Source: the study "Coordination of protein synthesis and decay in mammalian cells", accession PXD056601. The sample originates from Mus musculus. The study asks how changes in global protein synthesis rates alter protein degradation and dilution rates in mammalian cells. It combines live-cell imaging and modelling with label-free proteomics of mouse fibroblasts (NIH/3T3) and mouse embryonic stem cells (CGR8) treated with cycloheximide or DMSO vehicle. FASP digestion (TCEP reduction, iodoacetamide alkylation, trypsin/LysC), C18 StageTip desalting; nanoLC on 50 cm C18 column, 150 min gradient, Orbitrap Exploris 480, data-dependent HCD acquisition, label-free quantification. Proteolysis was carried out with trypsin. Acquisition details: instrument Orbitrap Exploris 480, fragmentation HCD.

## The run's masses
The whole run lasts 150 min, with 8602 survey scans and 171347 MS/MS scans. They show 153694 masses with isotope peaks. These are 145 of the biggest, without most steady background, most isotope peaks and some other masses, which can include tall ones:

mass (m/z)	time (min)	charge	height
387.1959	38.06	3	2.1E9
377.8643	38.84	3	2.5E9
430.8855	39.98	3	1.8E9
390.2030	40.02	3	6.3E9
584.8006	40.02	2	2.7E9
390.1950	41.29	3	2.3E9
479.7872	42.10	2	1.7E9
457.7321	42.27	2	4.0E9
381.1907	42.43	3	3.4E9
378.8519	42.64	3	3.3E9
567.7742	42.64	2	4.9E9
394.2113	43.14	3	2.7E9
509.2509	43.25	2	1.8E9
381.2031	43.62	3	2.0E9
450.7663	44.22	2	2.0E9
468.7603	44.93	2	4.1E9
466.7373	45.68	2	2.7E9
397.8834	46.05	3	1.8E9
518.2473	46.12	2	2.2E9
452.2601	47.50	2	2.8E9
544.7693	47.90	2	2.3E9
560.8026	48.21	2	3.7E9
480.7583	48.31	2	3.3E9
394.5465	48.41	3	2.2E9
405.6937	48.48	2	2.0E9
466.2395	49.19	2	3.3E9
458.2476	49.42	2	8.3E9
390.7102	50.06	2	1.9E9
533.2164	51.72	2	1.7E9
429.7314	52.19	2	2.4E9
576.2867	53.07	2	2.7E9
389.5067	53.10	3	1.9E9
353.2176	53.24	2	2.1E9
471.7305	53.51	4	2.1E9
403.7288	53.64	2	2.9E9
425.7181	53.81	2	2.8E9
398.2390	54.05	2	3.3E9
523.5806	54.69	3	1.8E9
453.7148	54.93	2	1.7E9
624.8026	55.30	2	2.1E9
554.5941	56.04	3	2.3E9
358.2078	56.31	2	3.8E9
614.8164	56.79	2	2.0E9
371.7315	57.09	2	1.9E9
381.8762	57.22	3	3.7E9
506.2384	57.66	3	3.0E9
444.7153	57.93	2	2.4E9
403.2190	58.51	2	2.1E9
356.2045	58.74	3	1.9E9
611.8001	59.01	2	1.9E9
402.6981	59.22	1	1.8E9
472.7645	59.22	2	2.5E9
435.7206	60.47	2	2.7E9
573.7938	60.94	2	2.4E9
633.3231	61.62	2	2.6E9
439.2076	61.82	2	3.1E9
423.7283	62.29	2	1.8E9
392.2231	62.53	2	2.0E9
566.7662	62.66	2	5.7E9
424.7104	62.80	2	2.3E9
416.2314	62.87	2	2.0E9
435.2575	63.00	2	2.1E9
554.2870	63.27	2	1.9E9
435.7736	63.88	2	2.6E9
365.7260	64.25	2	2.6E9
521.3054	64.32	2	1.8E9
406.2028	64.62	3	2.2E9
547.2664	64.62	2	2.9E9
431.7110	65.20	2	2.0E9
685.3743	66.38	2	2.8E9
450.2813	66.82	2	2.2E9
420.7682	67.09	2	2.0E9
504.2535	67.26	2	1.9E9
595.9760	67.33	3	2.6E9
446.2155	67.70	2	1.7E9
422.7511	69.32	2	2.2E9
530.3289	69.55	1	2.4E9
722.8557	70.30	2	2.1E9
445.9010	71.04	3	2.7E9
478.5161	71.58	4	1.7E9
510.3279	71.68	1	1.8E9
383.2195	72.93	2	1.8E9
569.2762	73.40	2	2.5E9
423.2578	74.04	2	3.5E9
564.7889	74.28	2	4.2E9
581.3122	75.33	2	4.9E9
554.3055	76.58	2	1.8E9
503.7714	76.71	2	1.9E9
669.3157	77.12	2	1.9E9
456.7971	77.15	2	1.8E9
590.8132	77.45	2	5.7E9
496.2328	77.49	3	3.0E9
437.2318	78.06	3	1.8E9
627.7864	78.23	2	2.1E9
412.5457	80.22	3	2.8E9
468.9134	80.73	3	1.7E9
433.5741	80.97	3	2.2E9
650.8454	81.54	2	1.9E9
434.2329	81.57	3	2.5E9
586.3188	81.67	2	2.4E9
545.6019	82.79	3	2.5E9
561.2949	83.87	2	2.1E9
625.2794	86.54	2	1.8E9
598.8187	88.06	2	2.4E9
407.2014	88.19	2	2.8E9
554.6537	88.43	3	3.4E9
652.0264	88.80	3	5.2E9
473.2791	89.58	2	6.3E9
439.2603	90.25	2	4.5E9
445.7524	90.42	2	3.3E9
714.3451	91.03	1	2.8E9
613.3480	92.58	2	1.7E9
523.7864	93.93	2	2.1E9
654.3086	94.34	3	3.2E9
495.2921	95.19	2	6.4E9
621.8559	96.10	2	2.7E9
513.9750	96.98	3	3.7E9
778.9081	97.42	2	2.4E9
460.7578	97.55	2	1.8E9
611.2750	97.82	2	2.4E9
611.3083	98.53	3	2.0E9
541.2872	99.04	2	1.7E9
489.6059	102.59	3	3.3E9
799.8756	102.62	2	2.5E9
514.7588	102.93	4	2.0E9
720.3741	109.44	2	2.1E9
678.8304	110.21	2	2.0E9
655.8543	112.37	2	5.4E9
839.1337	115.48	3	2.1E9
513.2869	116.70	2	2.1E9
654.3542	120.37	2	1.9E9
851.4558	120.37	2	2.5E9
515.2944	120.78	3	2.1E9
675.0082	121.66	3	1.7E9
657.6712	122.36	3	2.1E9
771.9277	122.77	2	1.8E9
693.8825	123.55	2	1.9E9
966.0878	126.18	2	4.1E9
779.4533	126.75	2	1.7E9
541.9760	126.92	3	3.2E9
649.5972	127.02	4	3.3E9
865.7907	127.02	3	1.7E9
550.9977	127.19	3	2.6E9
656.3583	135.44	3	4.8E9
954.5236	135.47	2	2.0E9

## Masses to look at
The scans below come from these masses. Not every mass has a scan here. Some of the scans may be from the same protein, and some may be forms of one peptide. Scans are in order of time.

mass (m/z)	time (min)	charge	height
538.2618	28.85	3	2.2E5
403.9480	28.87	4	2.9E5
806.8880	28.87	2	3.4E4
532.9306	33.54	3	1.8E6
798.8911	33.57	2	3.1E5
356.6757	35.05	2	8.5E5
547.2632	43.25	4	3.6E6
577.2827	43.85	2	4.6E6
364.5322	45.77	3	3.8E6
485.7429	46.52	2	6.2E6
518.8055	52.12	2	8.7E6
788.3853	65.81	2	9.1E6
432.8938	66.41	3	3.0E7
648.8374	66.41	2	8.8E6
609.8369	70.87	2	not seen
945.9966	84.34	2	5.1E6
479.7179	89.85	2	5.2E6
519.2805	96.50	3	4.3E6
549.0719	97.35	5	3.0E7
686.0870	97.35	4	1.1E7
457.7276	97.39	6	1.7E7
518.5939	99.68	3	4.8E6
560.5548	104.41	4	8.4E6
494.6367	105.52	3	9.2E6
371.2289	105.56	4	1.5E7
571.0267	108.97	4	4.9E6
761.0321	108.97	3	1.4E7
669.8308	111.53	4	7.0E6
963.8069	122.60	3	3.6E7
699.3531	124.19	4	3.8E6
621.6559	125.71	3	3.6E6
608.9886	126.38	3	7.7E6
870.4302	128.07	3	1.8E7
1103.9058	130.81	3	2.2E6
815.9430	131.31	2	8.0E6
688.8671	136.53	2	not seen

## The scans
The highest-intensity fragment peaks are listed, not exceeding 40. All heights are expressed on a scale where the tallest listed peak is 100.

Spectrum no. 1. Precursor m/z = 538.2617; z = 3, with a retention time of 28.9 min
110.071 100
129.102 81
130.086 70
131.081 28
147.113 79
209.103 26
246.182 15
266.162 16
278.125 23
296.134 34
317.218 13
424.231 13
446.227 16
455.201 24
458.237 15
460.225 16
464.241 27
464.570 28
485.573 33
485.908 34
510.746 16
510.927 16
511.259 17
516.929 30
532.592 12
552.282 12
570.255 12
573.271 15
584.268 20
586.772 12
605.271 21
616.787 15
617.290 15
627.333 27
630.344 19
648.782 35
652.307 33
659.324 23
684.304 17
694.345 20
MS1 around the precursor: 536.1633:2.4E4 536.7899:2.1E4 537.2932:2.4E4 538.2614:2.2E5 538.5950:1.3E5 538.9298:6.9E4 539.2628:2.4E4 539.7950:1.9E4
Best hit: SAHKQETHTM(ox)EAVK - 0.99
From: Phenylalanine--tRNA ligase, mitochondrial (Fars2, Q99M01)
Assignments:
110.071,imm H
129.102,y1-H2O
130.086,y1-NH3
131.081,a2
147.113,y1
209.103,int(AH)
246.182,y2
266.162,int(HK)
278.125,b3-H2O
296.134,b3
317.218,y3
424.231,b4
460.225,b8++
485.573,y12+++
485.908,y12+++ M+1
510.746,b9++
516.929,p-CH4SO+++
532.592,p-NH3+++
552.282,b5
584.268,b10++
586.772,y10-NH3++
630.344,y6-CH4SO
648.782,b11++
659.324,y11++
684.304,b12++
694.345,y6

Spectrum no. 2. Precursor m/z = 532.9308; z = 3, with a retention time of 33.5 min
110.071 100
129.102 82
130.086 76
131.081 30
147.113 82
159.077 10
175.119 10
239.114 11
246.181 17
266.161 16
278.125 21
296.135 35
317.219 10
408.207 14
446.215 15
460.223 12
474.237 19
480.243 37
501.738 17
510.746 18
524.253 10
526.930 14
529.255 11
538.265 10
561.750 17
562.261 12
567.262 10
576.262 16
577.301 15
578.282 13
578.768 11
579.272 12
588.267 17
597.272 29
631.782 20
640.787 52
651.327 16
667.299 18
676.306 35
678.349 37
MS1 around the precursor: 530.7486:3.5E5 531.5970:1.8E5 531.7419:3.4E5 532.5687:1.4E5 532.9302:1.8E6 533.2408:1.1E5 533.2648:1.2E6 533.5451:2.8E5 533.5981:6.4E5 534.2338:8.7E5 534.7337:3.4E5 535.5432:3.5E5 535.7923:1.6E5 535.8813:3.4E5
Compared with scan 1, the neutral mass is about 15.99 Da lighter. Recurring here: that scan's b3, b8++, b9++, y1, y2 and y3. Moved by the same mass, divided by the ion's charge: scan 1's b10++ to 576.262, b11++ to 640.787, b12++ to 676.306, y6 to 678.349, y11++ to 651.327.
Best hit: SAHKQETHTMEAVK - 0.99
From: Phenylalanine--tRNA ligase, mitochondrial (Fars2, Q99M01)
Assignments:
110.071,imm H
129.102,y1-H2O
130.086,y1-NH3
131.081,a2
147.113,y1
159.077,b2
239.114,int(TH)
246.181,y2
266.161,int(HK)
278.125,b3-H2O
296.135,b3
317.219,y3
408.207,y7++
460.223,b8++
480.243,y12+++
501.738,b9-H2O++
510.746,b9++
526.930,p-H2O+++
567.262,b10-H2O++
576.262,b10++
577.301,y5
578.282,y10-H2O++
578.768,y10-NH3++
579.272,y10-NH3++ M+1
631.782,b11-H2O++
640.787,b11++
651.327,y11++
667.299,b12-H2O++
676.306,b12++
678.349,y6

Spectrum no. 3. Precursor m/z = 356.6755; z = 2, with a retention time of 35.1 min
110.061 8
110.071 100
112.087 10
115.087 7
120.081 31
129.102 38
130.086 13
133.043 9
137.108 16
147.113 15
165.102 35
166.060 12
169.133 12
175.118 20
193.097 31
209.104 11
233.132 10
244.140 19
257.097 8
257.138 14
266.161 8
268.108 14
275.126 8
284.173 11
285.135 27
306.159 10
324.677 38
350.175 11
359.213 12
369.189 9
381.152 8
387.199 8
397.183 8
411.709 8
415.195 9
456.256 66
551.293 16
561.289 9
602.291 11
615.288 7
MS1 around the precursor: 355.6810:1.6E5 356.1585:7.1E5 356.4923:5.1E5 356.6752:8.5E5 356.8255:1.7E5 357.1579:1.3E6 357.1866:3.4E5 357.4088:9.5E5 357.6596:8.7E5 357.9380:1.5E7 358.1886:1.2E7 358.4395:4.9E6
Best hit: no confident match

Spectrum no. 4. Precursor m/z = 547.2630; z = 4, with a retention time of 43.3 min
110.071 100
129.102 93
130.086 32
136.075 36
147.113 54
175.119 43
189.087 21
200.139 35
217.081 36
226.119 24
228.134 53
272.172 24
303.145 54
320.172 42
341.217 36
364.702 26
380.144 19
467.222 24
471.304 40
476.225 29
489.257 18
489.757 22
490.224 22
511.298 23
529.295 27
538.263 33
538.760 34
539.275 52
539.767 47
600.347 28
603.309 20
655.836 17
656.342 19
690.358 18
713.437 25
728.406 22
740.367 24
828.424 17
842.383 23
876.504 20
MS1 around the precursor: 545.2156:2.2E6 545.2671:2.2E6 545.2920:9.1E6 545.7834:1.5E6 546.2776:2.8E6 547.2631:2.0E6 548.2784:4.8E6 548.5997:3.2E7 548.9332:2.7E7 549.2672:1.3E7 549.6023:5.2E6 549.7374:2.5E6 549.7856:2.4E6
Best hit: SQNKEDSSSSDERPIEHLK - 0.60
From: Ifi202b (L0HCN1), if the peptide is right
Assignments:
110.071,imm H
129.102,y1-H2O
130.086,y1-NH3
147.113,y1
511.298,y8++
603.309,y10-H2O++
655.836,y11++
656.342,y11++ M+1
690.358,y12-H2O++

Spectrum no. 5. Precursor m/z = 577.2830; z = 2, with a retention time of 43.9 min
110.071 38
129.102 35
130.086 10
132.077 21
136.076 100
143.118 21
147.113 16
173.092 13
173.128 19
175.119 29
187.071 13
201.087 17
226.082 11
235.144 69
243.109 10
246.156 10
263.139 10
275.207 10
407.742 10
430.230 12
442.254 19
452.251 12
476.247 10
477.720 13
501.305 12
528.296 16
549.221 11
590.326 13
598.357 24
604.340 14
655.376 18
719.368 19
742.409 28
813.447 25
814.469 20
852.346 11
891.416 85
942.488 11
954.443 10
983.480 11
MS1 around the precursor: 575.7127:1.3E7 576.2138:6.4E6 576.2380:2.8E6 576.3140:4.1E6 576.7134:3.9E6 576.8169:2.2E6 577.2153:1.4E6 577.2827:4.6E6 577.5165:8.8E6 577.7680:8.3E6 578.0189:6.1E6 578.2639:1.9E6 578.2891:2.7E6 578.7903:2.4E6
Best hit: no reliable match
Seems to contain ions of: NQEAGHEAAGEEAAEASGPPEKK (4+, m/z 577.52): y1 147.113, b2 243.109, y2 275.207, y4 501.305, y5 598.357, y6 655.376, y7 742.409, y8 813.447, y9 942.488

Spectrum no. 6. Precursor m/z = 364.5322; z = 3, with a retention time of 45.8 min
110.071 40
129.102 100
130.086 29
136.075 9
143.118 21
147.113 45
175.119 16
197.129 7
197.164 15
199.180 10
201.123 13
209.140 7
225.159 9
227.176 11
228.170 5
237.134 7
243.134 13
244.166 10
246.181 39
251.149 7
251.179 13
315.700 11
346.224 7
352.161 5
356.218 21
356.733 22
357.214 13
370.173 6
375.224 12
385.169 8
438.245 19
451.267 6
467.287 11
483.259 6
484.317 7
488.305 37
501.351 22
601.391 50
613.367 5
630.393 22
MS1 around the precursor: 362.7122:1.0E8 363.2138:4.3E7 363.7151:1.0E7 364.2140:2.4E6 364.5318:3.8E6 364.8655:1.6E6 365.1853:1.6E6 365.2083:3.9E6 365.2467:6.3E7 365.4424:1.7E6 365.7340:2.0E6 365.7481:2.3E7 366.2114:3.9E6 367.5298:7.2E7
Best hit: AVPGTEVPGHK - 0.60
From: Nucleolar protein 8 (Nol8, Q3UHX0), if the peptide is right
Assignments:
110.071,imm H
129.102,y1-H2O
130.086,y1-NH3
143.118,a2
147.113,y1
385.169,int(PGTE)
438.245,y4

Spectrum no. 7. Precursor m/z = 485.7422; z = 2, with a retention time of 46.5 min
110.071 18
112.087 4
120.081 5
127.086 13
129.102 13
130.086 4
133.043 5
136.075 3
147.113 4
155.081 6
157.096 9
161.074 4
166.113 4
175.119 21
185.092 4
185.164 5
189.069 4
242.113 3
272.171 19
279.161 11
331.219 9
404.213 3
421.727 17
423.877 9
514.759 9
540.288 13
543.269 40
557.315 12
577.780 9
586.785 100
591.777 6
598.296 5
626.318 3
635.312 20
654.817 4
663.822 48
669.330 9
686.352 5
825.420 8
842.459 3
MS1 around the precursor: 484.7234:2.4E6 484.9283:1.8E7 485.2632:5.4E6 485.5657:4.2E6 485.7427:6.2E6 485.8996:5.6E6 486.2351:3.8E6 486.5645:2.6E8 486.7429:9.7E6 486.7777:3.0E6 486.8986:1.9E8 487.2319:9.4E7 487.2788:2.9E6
Best hit: IVC(cam)PNDPR - 0.45
From: Nucleolar protein 8 (Nol8, Q3UHX0), if the peptide is right
Assignments:
112.087,imm R-NH3
133.043,imm C(cam)
175.119,y1
185.164,a2
272.171,y2
598.296,y5

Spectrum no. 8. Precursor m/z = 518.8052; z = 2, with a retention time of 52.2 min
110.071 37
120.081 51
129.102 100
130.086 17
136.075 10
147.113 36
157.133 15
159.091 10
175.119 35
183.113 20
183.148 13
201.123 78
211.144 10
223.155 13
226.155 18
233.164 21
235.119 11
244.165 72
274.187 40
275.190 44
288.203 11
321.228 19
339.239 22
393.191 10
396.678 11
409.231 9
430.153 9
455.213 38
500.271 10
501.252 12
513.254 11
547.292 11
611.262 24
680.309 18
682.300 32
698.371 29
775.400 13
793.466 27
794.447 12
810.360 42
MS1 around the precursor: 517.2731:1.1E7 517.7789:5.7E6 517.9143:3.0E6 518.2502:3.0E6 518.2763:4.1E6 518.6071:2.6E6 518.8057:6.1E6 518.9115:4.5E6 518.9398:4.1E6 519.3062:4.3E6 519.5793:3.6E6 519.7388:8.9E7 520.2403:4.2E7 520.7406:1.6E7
Best hit: KPIPLEDPK - 0.98
From: Nucleolar complex protein 3 homolog (Noc3l, Q8VI84)
Assignments:
129.102,y1-H2O
130.086,y1-NH3
147.113,y1
226.155,b2
244.165,y2
275.190,b5++
321.228,b3-H2O
339.239,b3
455.213,int(PLED)
698.371,y6
Likely also present: EVQASMMSR (2+, m/z 519.74): y1 175.119, y3 393.191, y5 611.262, y6 682.300, y7 810.360

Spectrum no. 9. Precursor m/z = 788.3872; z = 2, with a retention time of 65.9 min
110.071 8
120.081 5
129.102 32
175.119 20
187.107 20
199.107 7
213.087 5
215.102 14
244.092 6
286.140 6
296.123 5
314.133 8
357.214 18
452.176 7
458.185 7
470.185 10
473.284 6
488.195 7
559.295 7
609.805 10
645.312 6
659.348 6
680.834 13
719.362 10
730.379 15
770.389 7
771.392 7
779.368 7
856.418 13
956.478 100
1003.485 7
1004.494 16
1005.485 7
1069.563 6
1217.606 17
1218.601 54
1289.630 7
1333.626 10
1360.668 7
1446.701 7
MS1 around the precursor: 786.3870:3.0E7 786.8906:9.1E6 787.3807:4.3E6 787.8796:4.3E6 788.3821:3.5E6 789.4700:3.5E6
Best hit: ETAGDKKWSAEEPK - 0.70; else DTQRSTPRTSSPSR - 0.10
From: Developmental pluripotency-associated protein 4 (Dppa4, Q8CCG4), if the peptide is right
Assignments, assuming the first:
129.102,y1-H2O
213.087,b2-H2O
244.092,int(AGD)
730.379,b7
779.368,p-H2O++
956.478,y8-H2O
1003.485,b9
1217.606,y10
1446.701,y13
Likely also present: DVAGDIFHQQC(cam)KR (2+, m/z 787.38): y1 175.119, b2 215.102, b3 286.140, b5 458.185, y5 719.362, y6 856.418

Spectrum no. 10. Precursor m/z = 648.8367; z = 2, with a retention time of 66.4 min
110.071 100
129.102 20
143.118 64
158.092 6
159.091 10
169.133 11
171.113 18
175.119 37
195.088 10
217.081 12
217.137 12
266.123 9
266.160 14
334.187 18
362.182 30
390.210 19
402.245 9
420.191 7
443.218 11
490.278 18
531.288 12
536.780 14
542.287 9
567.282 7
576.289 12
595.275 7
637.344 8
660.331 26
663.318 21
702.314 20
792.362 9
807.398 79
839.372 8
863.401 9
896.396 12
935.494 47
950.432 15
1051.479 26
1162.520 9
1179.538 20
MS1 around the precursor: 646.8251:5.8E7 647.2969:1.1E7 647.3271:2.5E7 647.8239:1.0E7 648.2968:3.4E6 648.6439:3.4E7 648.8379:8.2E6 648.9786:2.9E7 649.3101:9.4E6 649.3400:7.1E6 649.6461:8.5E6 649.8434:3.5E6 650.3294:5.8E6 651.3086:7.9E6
Best hit: (pyro)-QIHKFEELNR - 0.99
From: Eukaryotic translation initiation factor 3 subunit L (Eif3l, Q8QZY1)
Assignments:
110.071,imm H
158.092,y1-NH3
175.119,y1
266.160,int(HK)
334.187,a3
362.182,b3
402.245,y3
490.278,b4
531.288,y4
536.780,y8++
637.344,b5
660.331,y5
807.398,y6
935.494,y7

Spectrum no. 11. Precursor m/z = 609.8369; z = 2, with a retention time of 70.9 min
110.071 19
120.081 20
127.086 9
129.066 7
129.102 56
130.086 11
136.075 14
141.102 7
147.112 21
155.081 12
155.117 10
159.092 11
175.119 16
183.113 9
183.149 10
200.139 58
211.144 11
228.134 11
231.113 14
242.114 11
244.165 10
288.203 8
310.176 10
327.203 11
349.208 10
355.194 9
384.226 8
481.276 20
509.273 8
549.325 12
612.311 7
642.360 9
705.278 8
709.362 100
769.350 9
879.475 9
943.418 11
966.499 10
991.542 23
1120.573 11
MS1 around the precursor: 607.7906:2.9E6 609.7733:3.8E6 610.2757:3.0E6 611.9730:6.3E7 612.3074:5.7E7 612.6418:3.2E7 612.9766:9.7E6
Best hit: NISNQLSITTK - 0.90
From: Secernin-3 (Scrn3, Q3TMH2)
Assignments:
129.102,y1-H2O
130.086,y1-NH3
147.112,y1
200.139,a2
228.134,b2
349.208,y3
549.325,y5
991.542,y9

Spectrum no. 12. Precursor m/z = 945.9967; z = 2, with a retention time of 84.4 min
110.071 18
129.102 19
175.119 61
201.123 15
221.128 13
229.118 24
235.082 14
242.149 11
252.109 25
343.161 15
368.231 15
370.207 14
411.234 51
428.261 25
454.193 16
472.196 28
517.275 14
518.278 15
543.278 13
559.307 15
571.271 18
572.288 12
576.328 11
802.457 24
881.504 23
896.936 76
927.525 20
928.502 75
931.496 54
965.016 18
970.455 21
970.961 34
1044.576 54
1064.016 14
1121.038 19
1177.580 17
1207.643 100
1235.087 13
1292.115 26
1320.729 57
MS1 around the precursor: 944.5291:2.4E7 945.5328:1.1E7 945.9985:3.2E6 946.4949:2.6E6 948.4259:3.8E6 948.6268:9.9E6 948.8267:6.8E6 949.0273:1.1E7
Best hit: VEAGDVIYIEANSGAVKR - 0.90
From: RuvB-like 1 (Ruvbl1, P60122)
Assignments:
175.119,y1
201.123,a2
229.118,b2
343.161,int(AGDV)
454.193,b5-H2O
543.278,a6
571.271,b6
802.457,y8
931.496,y9
1044.576,y10
1207.643,y11
1320.729,y12

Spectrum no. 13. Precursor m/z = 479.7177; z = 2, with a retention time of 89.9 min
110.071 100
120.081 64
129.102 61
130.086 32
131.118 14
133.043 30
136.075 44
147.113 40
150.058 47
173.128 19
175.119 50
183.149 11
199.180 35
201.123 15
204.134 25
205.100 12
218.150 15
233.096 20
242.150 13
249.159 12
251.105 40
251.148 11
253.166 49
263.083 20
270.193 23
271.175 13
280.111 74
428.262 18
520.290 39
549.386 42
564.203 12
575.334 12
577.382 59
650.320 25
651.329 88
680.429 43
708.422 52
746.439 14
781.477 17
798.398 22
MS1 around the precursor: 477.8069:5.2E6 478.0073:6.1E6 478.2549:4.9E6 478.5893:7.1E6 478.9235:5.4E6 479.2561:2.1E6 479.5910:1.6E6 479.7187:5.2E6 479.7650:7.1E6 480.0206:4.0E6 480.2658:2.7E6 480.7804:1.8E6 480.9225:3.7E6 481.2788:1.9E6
Best hit: C(cam)FMTMLR - 0.99
From: Condensin-2 complex subunit D3 (Ncapd3, Q6ZQK0)
Assignments:
120.081,imm F
133.043,a1
175.119,y1
270.193,y2-H2O
271.175,y2-NH3
280.111,a2
520.290,y4
651.329,y5
798.398,y6

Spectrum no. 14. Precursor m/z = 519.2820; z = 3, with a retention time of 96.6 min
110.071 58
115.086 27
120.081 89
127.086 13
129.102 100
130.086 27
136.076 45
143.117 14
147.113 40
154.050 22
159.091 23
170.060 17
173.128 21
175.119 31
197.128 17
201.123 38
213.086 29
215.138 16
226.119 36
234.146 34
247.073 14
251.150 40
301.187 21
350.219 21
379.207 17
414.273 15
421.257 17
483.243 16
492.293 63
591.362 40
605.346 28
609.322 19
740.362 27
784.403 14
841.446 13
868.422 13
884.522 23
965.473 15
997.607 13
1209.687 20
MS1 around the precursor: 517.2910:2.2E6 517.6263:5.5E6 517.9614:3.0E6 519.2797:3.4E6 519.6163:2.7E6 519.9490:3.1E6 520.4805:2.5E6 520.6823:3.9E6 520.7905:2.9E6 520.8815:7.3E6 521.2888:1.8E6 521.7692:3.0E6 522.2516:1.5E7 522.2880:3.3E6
Best hit: IHVAAVPQMDFISK - 0.99
From: tRNA wybutosine-synthesizing protein 5 (Tyw5, A2RSX7)
Assignments:
110.071,imm H
120.081,imm F
129.102,y1-H2O
130.086,y1-NH3
147.113,y1
173.128,int(IS-CO)
197.128,int(VP)
201.123,int(IS)
226.119,int(PQ)
234.146,y2
247.073,int(MD)
251.150,b2
350.219,b3
379.207,int(HVAA)
421.257,b4
483.243,y8++
492.293,b5
591.362,b6
609.322,y5
740.362,y6
868.422,y7
965.473,y8

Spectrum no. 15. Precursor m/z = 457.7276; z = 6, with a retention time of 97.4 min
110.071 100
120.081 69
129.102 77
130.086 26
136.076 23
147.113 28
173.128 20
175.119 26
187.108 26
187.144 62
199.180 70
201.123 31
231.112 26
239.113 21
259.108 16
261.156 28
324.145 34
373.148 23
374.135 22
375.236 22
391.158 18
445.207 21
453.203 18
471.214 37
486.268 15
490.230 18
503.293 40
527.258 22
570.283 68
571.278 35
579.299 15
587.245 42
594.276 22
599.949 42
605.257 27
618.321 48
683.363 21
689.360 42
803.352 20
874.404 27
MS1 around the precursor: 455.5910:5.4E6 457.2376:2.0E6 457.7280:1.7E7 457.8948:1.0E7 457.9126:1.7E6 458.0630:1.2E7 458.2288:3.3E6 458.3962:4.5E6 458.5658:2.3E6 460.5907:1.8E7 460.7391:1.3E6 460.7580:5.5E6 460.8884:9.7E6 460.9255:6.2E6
Best hit: QFDVDILISGHTHKFEAFEHENK - 0.90
From: Vacuolar protein sorting-associated protein 29 (Vps29, Q9QZ88)
Assignments:
110.071,imm H
120.081,imm F
129.102,y1-H2O
130.086,y1-NH3
147.113,y1
259.108,b2-NH3
261.156,y2
373.148,b3-H2O
374.135,b3-NH3
391.158,b3
490.230,b4
527.258,y4
587.245,b5-H2O
599.949,y15+++
605.257,b5
874.404,y7
Likely also present: HWFVLADQSLR (3+, m/z 457.91): y1 175.119, b2 324.145, y3 375.236, b3 471.214, y4 503.293, b4 570.283, y5 618.321, b5 683.363, y6 689.360

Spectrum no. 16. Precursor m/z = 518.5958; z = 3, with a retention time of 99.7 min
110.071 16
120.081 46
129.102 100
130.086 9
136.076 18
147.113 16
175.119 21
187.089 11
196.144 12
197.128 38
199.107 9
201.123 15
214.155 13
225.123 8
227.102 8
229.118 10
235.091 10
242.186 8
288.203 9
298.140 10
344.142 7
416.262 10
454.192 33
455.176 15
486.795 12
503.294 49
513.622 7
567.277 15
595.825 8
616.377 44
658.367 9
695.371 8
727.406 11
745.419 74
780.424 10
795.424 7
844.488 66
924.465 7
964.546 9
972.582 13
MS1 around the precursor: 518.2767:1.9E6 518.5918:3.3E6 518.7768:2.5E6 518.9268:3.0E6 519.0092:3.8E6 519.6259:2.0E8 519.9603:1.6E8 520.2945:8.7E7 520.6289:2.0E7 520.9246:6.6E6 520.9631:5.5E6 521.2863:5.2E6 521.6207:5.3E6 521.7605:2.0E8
Best hit: MMTPEALTEAFGKK - 0.90
From: 5'-nucleotidase domain-containing protein 1 (Nt5dc1, Q8C5P5)
Assignments:
120.081,imm F
129.102,y1-H2O
130.086,y1-NH3
147.113,y1
235.091,a2
595.825,y11++
780.424,y7
964.546,y9

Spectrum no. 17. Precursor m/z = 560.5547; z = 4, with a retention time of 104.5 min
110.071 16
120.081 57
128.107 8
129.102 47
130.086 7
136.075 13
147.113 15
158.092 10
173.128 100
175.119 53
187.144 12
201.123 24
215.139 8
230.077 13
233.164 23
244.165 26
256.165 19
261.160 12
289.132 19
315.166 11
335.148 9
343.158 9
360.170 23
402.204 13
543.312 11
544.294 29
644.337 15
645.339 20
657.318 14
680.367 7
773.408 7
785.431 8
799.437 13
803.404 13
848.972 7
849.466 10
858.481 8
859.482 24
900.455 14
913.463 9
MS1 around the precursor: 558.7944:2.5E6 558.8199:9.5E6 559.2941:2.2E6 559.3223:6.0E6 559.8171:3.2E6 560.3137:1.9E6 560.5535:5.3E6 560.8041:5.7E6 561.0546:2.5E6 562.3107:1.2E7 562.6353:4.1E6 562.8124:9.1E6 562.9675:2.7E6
Best hit: TVGGDLVEKVDLIDKFEHPK - 0.90
From: Phenylalanine--tRNA ligase, mitochondrial (Fars2, Q99M01)
Assignments:
110.071,imm H
120.081,imm F
129.102,y1-H2O
130.086,y1-NH3
147.113,y1
173.128,a2
201.123,b2
230.077,int(GGD)
244.165,y2
315.166,b4
680.367,y18+++
785.431,y6
799.437,y13++
848.972,y14++
900.455,y7

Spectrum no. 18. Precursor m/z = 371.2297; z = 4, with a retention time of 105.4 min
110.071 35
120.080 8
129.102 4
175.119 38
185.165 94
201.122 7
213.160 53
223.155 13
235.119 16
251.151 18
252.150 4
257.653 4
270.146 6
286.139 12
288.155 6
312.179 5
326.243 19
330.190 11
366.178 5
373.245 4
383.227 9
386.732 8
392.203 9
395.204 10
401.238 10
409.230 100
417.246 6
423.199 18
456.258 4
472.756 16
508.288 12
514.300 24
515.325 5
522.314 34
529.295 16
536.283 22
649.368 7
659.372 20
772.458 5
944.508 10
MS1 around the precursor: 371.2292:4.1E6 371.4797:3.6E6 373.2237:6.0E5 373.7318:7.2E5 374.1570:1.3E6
Best hit: LVLVLGDLHIPHR - 0.99
From: Vacuolar protein sorting-associated protein 29 (Vps29, Q9QZ88)
Assignments:
110.071,imm H
175.119,y1
185.165,a2
213.160,b2
223.155,int(LH-CO)
235.119,int(PH)
251.151,int(LH)
286.139,int(LGD)
312.179,y2
326.243,b3
330.190,y5++
366.178,int(DLH)
386.732,y6++
392.203,y3-NH3
409.230,y3
423.199,int(GDLH)
472.756,y8++
522.314,y4
529.295,y9++
659.372,y5
772.458,y6
944.508,y8

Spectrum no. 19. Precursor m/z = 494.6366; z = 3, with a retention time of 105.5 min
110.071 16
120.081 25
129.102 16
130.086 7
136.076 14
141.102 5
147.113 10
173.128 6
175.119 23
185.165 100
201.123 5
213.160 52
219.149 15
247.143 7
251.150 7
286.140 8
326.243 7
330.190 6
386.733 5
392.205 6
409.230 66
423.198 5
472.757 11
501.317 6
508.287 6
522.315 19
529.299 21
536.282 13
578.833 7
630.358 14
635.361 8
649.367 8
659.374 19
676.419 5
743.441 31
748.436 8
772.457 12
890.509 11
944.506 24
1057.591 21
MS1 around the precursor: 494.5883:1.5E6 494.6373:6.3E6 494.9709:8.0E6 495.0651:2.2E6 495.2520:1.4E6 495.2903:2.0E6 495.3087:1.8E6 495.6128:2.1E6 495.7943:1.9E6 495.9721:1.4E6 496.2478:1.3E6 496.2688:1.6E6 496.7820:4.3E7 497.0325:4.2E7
Same neutral mass as scan 18, in a different charge state and at about the same time. Recurring here: scan 18's y4, y5, y5++, y6, y6++, y8, y8++ and y9++.
Best hit: LVLVLGDLHIPHR - 0.99
From: Vacuolar protein sorting-associated protein 29 (Vps29, Q9QZ88)
Assignments:
110.071,imm H
175.119,y1
185.165,a2
213.160,b2
251.150,int(LH)
286.140,int(LGD)
326.243,b3
330.190,y5++
386.733,y6++
392.205,y3-NH3
409.230,y3
423.198,int(GDLH)
472.757,y8++
522.315,y4
529.299,y9++
578.833,y10++
659.374,y5
772.457,y6
944.506,y8
1057.591,y9

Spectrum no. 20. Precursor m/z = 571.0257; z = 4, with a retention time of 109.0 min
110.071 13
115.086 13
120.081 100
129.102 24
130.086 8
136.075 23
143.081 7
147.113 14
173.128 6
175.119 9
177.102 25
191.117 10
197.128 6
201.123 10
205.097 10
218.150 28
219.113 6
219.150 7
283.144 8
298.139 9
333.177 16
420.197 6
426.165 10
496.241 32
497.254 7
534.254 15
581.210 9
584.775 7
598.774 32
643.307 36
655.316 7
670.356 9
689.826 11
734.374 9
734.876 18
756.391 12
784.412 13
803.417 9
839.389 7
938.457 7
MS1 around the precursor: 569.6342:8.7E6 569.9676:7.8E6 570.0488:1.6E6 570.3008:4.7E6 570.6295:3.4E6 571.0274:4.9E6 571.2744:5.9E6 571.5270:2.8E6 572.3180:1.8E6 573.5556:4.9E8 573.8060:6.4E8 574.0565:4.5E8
Best hit: DSIEKEHVEEISELFYDAK - 0.99
From: RuvB-like 1 (Ruvbl1, P60122)
Assignments:
110.071,imm H
120.081,imm F
129.102,y1-H2O
130.086,y1-NH3
136.075,imm Y
147.113,y1
201.123,y2-NH3
218.150,y2
298.139,b3-H2O
333.177,y3
420.197,b7++
426.165,int(FYD)
496.241,y4
534.254,b9++
598.774,b10++
643.307,y5
655.316,b11++
689.826,b12-H2O++
756.391,y6
839.389,b7
938.457,b8

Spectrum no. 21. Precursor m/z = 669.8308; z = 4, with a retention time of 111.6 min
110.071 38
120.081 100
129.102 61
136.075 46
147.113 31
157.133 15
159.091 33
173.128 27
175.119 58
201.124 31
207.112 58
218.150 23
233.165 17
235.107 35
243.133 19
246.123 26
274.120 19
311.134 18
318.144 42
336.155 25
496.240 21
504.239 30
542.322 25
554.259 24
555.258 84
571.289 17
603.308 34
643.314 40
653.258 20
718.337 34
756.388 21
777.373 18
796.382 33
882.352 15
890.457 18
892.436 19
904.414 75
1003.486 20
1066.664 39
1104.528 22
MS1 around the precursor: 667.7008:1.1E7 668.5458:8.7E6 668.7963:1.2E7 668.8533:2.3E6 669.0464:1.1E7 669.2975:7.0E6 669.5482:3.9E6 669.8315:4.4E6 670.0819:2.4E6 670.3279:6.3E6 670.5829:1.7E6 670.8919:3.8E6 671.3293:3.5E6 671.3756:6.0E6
Best hit: IN(-nh3)GKDSIEKEHVEEISELFYDAK - 0.30
From: RuvB-like 1 (Ruvbl1, P60122), if the peptide is right
Assignments:
110.071,imm H
120.081,imm F
129.102,y1-H2O
136.075,imm Y
147.113,y1
201.124,y2-NH3
218.150,y2
496.240,y4
643.314,y5
756.388,y6
796.382,b14++

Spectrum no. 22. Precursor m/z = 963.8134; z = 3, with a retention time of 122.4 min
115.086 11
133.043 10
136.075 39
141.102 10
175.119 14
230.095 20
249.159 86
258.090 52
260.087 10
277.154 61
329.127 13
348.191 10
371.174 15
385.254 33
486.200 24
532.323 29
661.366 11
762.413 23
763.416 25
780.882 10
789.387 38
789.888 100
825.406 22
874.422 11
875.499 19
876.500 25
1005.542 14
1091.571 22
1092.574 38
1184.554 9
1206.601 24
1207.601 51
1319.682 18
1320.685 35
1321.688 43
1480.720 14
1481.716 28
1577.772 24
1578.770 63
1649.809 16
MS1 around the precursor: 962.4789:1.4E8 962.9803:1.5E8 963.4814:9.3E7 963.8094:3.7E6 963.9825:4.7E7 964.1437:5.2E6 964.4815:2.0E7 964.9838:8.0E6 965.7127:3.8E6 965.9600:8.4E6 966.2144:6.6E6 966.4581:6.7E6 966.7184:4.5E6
Best hit: YLYVLANLC(cam)EAPYPIDRIEMAMDK picked at isotope +1 - 0.55
From: Legumain (Lgmn, O89017), if the peptide is right
Assignments:
133.043,imm C(cam)
136.075,imm Y
249.159,a2
277.154,b2
780.882,y13-H2O++
789.888,y13++
825.406,y14++
1481.716,y12
1578.770,y13
1649.809,y14

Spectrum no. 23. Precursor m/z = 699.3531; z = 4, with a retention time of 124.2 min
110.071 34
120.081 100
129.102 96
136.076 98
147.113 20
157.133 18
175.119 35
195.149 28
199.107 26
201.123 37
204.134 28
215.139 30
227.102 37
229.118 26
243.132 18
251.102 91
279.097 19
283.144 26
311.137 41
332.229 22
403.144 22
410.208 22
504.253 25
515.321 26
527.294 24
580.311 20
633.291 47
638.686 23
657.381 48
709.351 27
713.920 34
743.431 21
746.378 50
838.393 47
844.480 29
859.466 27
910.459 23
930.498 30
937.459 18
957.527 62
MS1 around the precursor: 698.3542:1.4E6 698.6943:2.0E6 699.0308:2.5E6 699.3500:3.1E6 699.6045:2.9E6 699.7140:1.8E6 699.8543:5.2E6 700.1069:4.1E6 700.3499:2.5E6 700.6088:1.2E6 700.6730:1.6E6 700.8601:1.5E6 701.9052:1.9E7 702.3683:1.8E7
Best hit: DYTGEDVTPENFLAVLRGDAEAVKGK - 0.90
From: Legumain (Lgmn, O89017)
Assignments:
120.081,imm F
129.102,y1-H2O
136.076,imm Y
147.113,y1
204.134,y2
251.102,a2
279.097,b2
332.229,y3
403.144,int(TGED)
638.686,y18+++
657.381,y13++
713.920,y14++
844.480,y16++
957.527,y18++

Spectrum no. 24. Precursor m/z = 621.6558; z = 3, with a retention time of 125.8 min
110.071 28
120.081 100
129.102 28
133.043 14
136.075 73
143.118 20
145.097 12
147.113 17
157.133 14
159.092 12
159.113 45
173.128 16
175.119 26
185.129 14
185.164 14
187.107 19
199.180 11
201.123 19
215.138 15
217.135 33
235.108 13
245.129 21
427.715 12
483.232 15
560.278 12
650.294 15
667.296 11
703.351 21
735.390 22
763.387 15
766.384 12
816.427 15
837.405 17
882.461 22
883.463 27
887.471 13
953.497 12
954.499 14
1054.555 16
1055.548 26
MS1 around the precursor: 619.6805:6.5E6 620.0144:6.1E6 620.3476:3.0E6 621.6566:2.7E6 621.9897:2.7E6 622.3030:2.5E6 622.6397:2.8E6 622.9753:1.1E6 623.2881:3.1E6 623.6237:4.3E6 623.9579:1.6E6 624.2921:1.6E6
Best hit: SAQTSLLFAAALEAAGEGR - 0.45
From: ATPase SWSAP1 (Swsap1, Q8VCI7), if the peptide is right
Assignments:
120.081,imm F
175.119,y1
245.129,y5++
560.278,y6

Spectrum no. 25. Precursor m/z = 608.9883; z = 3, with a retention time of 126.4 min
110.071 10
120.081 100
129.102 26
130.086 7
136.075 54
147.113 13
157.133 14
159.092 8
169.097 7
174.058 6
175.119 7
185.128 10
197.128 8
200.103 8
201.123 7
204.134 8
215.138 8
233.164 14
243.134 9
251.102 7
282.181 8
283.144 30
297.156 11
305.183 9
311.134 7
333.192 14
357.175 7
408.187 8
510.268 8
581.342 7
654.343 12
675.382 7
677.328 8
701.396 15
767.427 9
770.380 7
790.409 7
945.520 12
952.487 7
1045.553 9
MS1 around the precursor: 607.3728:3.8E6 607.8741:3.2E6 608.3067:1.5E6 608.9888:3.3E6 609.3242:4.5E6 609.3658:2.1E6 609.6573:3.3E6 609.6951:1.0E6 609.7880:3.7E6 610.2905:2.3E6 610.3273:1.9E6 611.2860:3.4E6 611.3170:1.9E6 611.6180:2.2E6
Best hit: FYLENLEQIVKDWK - 0.90
From: Nucleolar complex protein 3 homolog (Noc3l, Q8VI84)
Assignments:
120.081,imm F
129.102,y1-H2O
130.086,y1-NH3
136.075,imm Y
147.113,y1
159.092,imm W
215.138,int(LE-CO)
243.134,int(LE)
283.144,a2
333.192,y2
357.175,int(LEN)
675.382,y5

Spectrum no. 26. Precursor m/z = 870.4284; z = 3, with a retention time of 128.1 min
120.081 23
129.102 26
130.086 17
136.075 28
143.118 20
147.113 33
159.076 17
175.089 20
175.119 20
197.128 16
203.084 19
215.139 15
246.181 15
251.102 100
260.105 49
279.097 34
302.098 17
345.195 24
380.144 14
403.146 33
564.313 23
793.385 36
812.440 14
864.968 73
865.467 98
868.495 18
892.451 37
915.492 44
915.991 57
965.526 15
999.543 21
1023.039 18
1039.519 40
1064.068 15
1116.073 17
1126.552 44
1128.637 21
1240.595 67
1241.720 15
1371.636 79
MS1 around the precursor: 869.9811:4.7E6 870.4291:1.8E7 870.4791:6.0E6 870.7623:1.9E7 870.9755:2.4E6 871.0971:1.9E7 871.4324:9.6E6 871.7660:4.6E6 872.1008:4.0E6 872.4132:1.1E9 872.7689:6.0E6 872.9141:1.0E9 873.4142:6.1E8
Against scan 23, this peptide measures about 185.12 Da lighter. Shared peaks include scan 23's b2 and y1. Moved by the same mass, divided by the ion's charge: that scan's y18++ to 864.968 (y16++ here).
Best hit: DYTGEDVTPENFLAVLRGDAEAVK - 0.90
From: Legumain (Lgmn, O89017)
Assignments:
120.081,imm F
129.102,y1-H2O
130.086,y1-NH3
136.075,imm Y
147.113,y1
246.181,y2
251.102,a2
279.097,b2
302.098,int(GED)
380.144,b3
403.146,int(TGED)
864.968,y16++
865.467,y16++ M+1
915.492,y17++
915.991,y17++ M+1
1128.637,y11
1241.720,y12

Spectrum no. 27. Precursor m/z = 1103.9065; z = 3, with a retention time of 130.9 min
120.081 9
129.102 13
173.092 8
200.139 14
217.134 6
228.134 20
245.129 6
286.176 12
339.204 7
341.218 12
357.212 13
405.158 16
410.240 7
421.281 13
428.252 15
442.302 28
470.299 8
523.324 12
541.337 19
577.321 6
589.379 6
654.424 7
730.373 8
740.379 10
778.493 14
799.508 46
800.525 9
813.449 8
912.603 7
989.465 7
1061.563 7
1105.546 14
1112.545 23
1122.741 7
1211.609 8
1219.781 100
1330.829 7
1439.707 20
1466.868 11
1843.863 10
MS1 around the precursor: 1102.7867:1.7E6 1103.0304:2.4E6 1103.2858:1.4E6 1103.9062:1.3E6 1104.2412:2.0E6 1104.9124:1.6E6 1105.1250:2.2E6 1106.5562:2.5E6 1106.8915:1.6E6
Best hit: TALALAIAQELGSKVPFC(cam)PMVGSEVYSTEIK - 0.90
From: RuvB-like 1 (Ruvbl1, P60122)
Assignments:
120.081,imm F
129.102,y1-H2O
173.092,b2
286.176,b3
339.204,b4-H2O
357.212,b4
405.158,int(PFC(cam))
442.302,a5
470.299,b5
523.324,b6-H2O
541.337,b6
577.321,y5
654.424,b7
740.379,y6
1112.545,y10
1211.609,y11
1439.707,y13
1466.868,b15
1843.863,y16

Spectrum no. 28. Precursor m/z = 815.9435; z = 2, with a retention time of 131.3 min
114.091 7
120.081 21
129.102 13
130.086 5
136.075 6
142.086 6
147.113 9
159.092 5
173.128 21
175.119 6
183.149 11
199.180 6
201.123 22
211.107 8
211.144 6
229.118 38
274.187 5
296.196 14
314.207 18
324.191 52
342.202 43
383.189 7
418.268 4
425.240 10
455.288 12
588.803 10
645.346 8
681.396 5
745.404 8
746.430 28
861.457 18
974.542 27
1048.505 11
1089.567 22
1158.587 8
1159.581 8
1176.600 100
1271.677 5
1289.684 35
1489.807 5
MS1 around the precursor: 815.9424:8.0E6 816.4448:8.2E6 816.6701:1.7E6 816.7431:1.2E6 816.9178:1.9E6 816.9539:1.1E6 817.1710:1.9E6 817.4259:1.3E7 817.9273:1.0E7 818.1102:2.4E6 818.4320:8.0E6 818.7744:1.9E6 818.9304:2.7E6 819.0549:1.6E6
Best hit: (ac)-VSLISDLDSLRGWK - 0.99
From: Isoform 2 of CUGBP Elav-like family member 2 (Celf2, Q9Z0H4-2) (or a close relative)
Assignments:
114.091,a1
129.102,y1-H2O
130.086,y1-NH3
142.086,b1
147.113,y1
159.092,imm W
201.123,a2
211.107,b2-H2O
229.118,b2
314.207,a3
324.191,b3-H2O
342.202,b3
455.288,b4
588.803,y10++
645.346,y11++
745.404,y13++
746.430,y6
861.457,y7
974.542,y8
1089.567,y9
1158.587,y10-H2O
1159.581,y10-NH3
1176.600,y10
1271.677,y11-H2O
1289.684,y11
1489.807,y13

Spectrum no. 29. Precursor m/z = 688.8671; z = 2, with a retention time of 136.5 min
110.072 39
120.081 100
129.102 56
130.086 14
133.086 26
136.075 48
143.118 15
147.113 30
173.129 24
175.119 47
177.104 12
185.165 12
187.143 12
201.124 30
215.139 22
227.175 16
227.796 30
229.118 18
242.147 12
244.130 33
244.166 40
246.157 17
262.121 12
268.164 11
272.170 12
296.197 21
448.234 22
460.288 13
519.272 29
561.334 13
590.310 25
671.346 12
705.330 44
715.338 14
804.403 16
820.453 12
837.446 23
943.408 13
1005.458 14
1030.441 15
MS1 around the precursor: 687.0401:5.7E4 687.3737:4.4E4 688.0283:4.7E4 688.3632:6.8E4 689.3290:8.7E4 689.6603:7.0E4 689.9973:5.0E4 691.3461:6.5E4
Best hit: unknown

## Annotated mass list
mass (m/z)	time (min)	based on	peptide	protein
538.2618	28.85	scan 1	SAHKQETHTM(ox)EAVK	Fars2
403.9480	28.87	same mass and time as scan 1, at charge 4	SAHKQETHTM(ox)EAVK	Fars2
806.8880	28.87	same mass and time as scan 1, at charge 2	SAHKQETHTM(ox)EAVK	Fars2
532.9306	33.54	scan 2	SAHKQETHTMEAVK	Fars2
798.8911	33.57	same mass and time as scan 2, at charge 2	SAHKQETHTMEAVK	Fars2
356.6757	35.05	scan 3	unknown	-
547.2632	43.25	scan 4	SQNKEDSSSSDERPIEHLK (uncertain)	Ifi202b (L0HCN1), if the peptide is right
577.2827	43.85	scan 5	unknown	-
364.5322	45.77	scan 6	AVPGTEVPGHK (uncertain)	Nol8, if the peptide is right
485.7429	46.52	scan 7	IVC(cam)PNDPR (only a guess)	Nol8, if the peptide is right
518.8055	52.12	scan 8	KPIPLEDPK	Noc3l
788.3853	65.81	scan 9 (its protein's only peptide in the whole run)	ETAGDKKWSAEEPK (uncertain)	Dppa4, if the peptide is right (rests on one peptide)
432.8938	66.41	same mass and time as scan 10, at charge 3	(pyro)-QIHKFEELNR	Eif3l
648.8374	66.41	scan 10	(pyro)-QIHKFEELNR	Eif3l
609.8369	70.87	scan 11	NISNQLSITTK	Scrn3
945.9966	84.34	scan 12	VEAGDVIYIEANSGAVKR	Ruvbl1
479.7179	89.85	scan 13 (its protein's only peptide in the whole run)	C(cam)FMTMLR	Ncapd3 (rests on one peptide)
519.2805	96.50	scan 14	IHVAAVPQMDFISK	Tyw5
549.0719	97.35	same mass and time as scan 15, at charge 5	QFDVDILISGHTHKFEAFEHENK	Vps29
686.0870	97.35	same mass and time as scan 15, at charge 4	QFDVDILISGHTHKFEAFEHENK	Vps29
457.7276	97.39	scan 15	QFDVDILISGHTHKFEAFEHENK	Vps29
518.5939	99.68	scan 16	MMTPEALTEAFGKK	Nt5dc1
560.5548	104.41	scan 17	TVGGDLVEKVDLIDKFEHPK	Fars2
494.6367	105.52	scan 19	LVLVLGDLHIPHR	Vps29
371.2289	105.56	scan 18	LVLVLGDLHIPHR	Vps29
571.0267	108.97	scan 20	DSIEKEHVEEISELFYDAK	Ruvbl1
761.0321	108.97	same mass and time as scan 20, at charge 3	DSIEKEHVEEISELFYDAK	Ruvbl1
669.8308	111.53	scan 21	IN(-nh3)GKDSIEKEHVEEISELFYDAK (only a guess)	Ruvbl1, if the peptide is right
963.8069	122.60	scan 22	YLYVLANLC(cam)EAPYPIDRIEMAMDK picked at isotope +1 (uncertain)	Lgmn, if the peptide is right
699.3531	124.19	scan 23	DYTGEDVTPENFLAVLRGDAEAVKGK	Lgmn
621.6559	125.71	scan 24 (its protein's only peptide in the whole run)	SAQTSLLFAAALEAAGEGR (only a guess)	Swsap1, if the peptide is right (rests on one peptide)
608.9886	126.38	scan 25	FYLENLEQIVKDWK	Noc3l
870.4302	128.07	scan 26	DYTGEDVTPENFLAVLRGDAEAVK	Lgmn
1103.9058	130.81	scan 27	TALALAIAQELGSKVPFC(cam)PMVGSEVYSTEIK	Ruvbl1
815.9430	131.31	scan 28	(ac)-VSLISDLDSLRGWK	Celf2 (or a close relative)
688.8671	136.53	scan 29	unknown	-

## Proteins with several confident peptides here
- Scans 1, 2 and 17: 2 peptides of Phenylalanine--tRNA ligase, mitochondrial (Fars2, Q99M01). These scans cover residues 224-237 and 387-406 of its 451 residues.
- Scans 8 and 25: 2 peptides of Nucleolar complex protein 3 homolog (Noc3l, Q8VI84). These scans cover residues 60-68 and 306-319 of its 807 residues.
- Scans 12, 20 and 27: 3 peptides of RuvB-like 1 (Ruvbl1, P60122). These scans cover residues 77-107, 185-202 and 423-441 of its 456 residues. Scan 21 may belong here too.
- Scans 15, 18 and 19: 2 peptides of Vacuolar protein sorting-associated protein 29 (Vps29, Q9QZ88). These scans cover residues 2-14 and 105-127 of its 182 residues.
- Scans 23 and 26: 2 peptides of Legumain (Lgmn, O89017). These scans cover residues 104-129 of its 435 residues. Scan 22 may belong here too.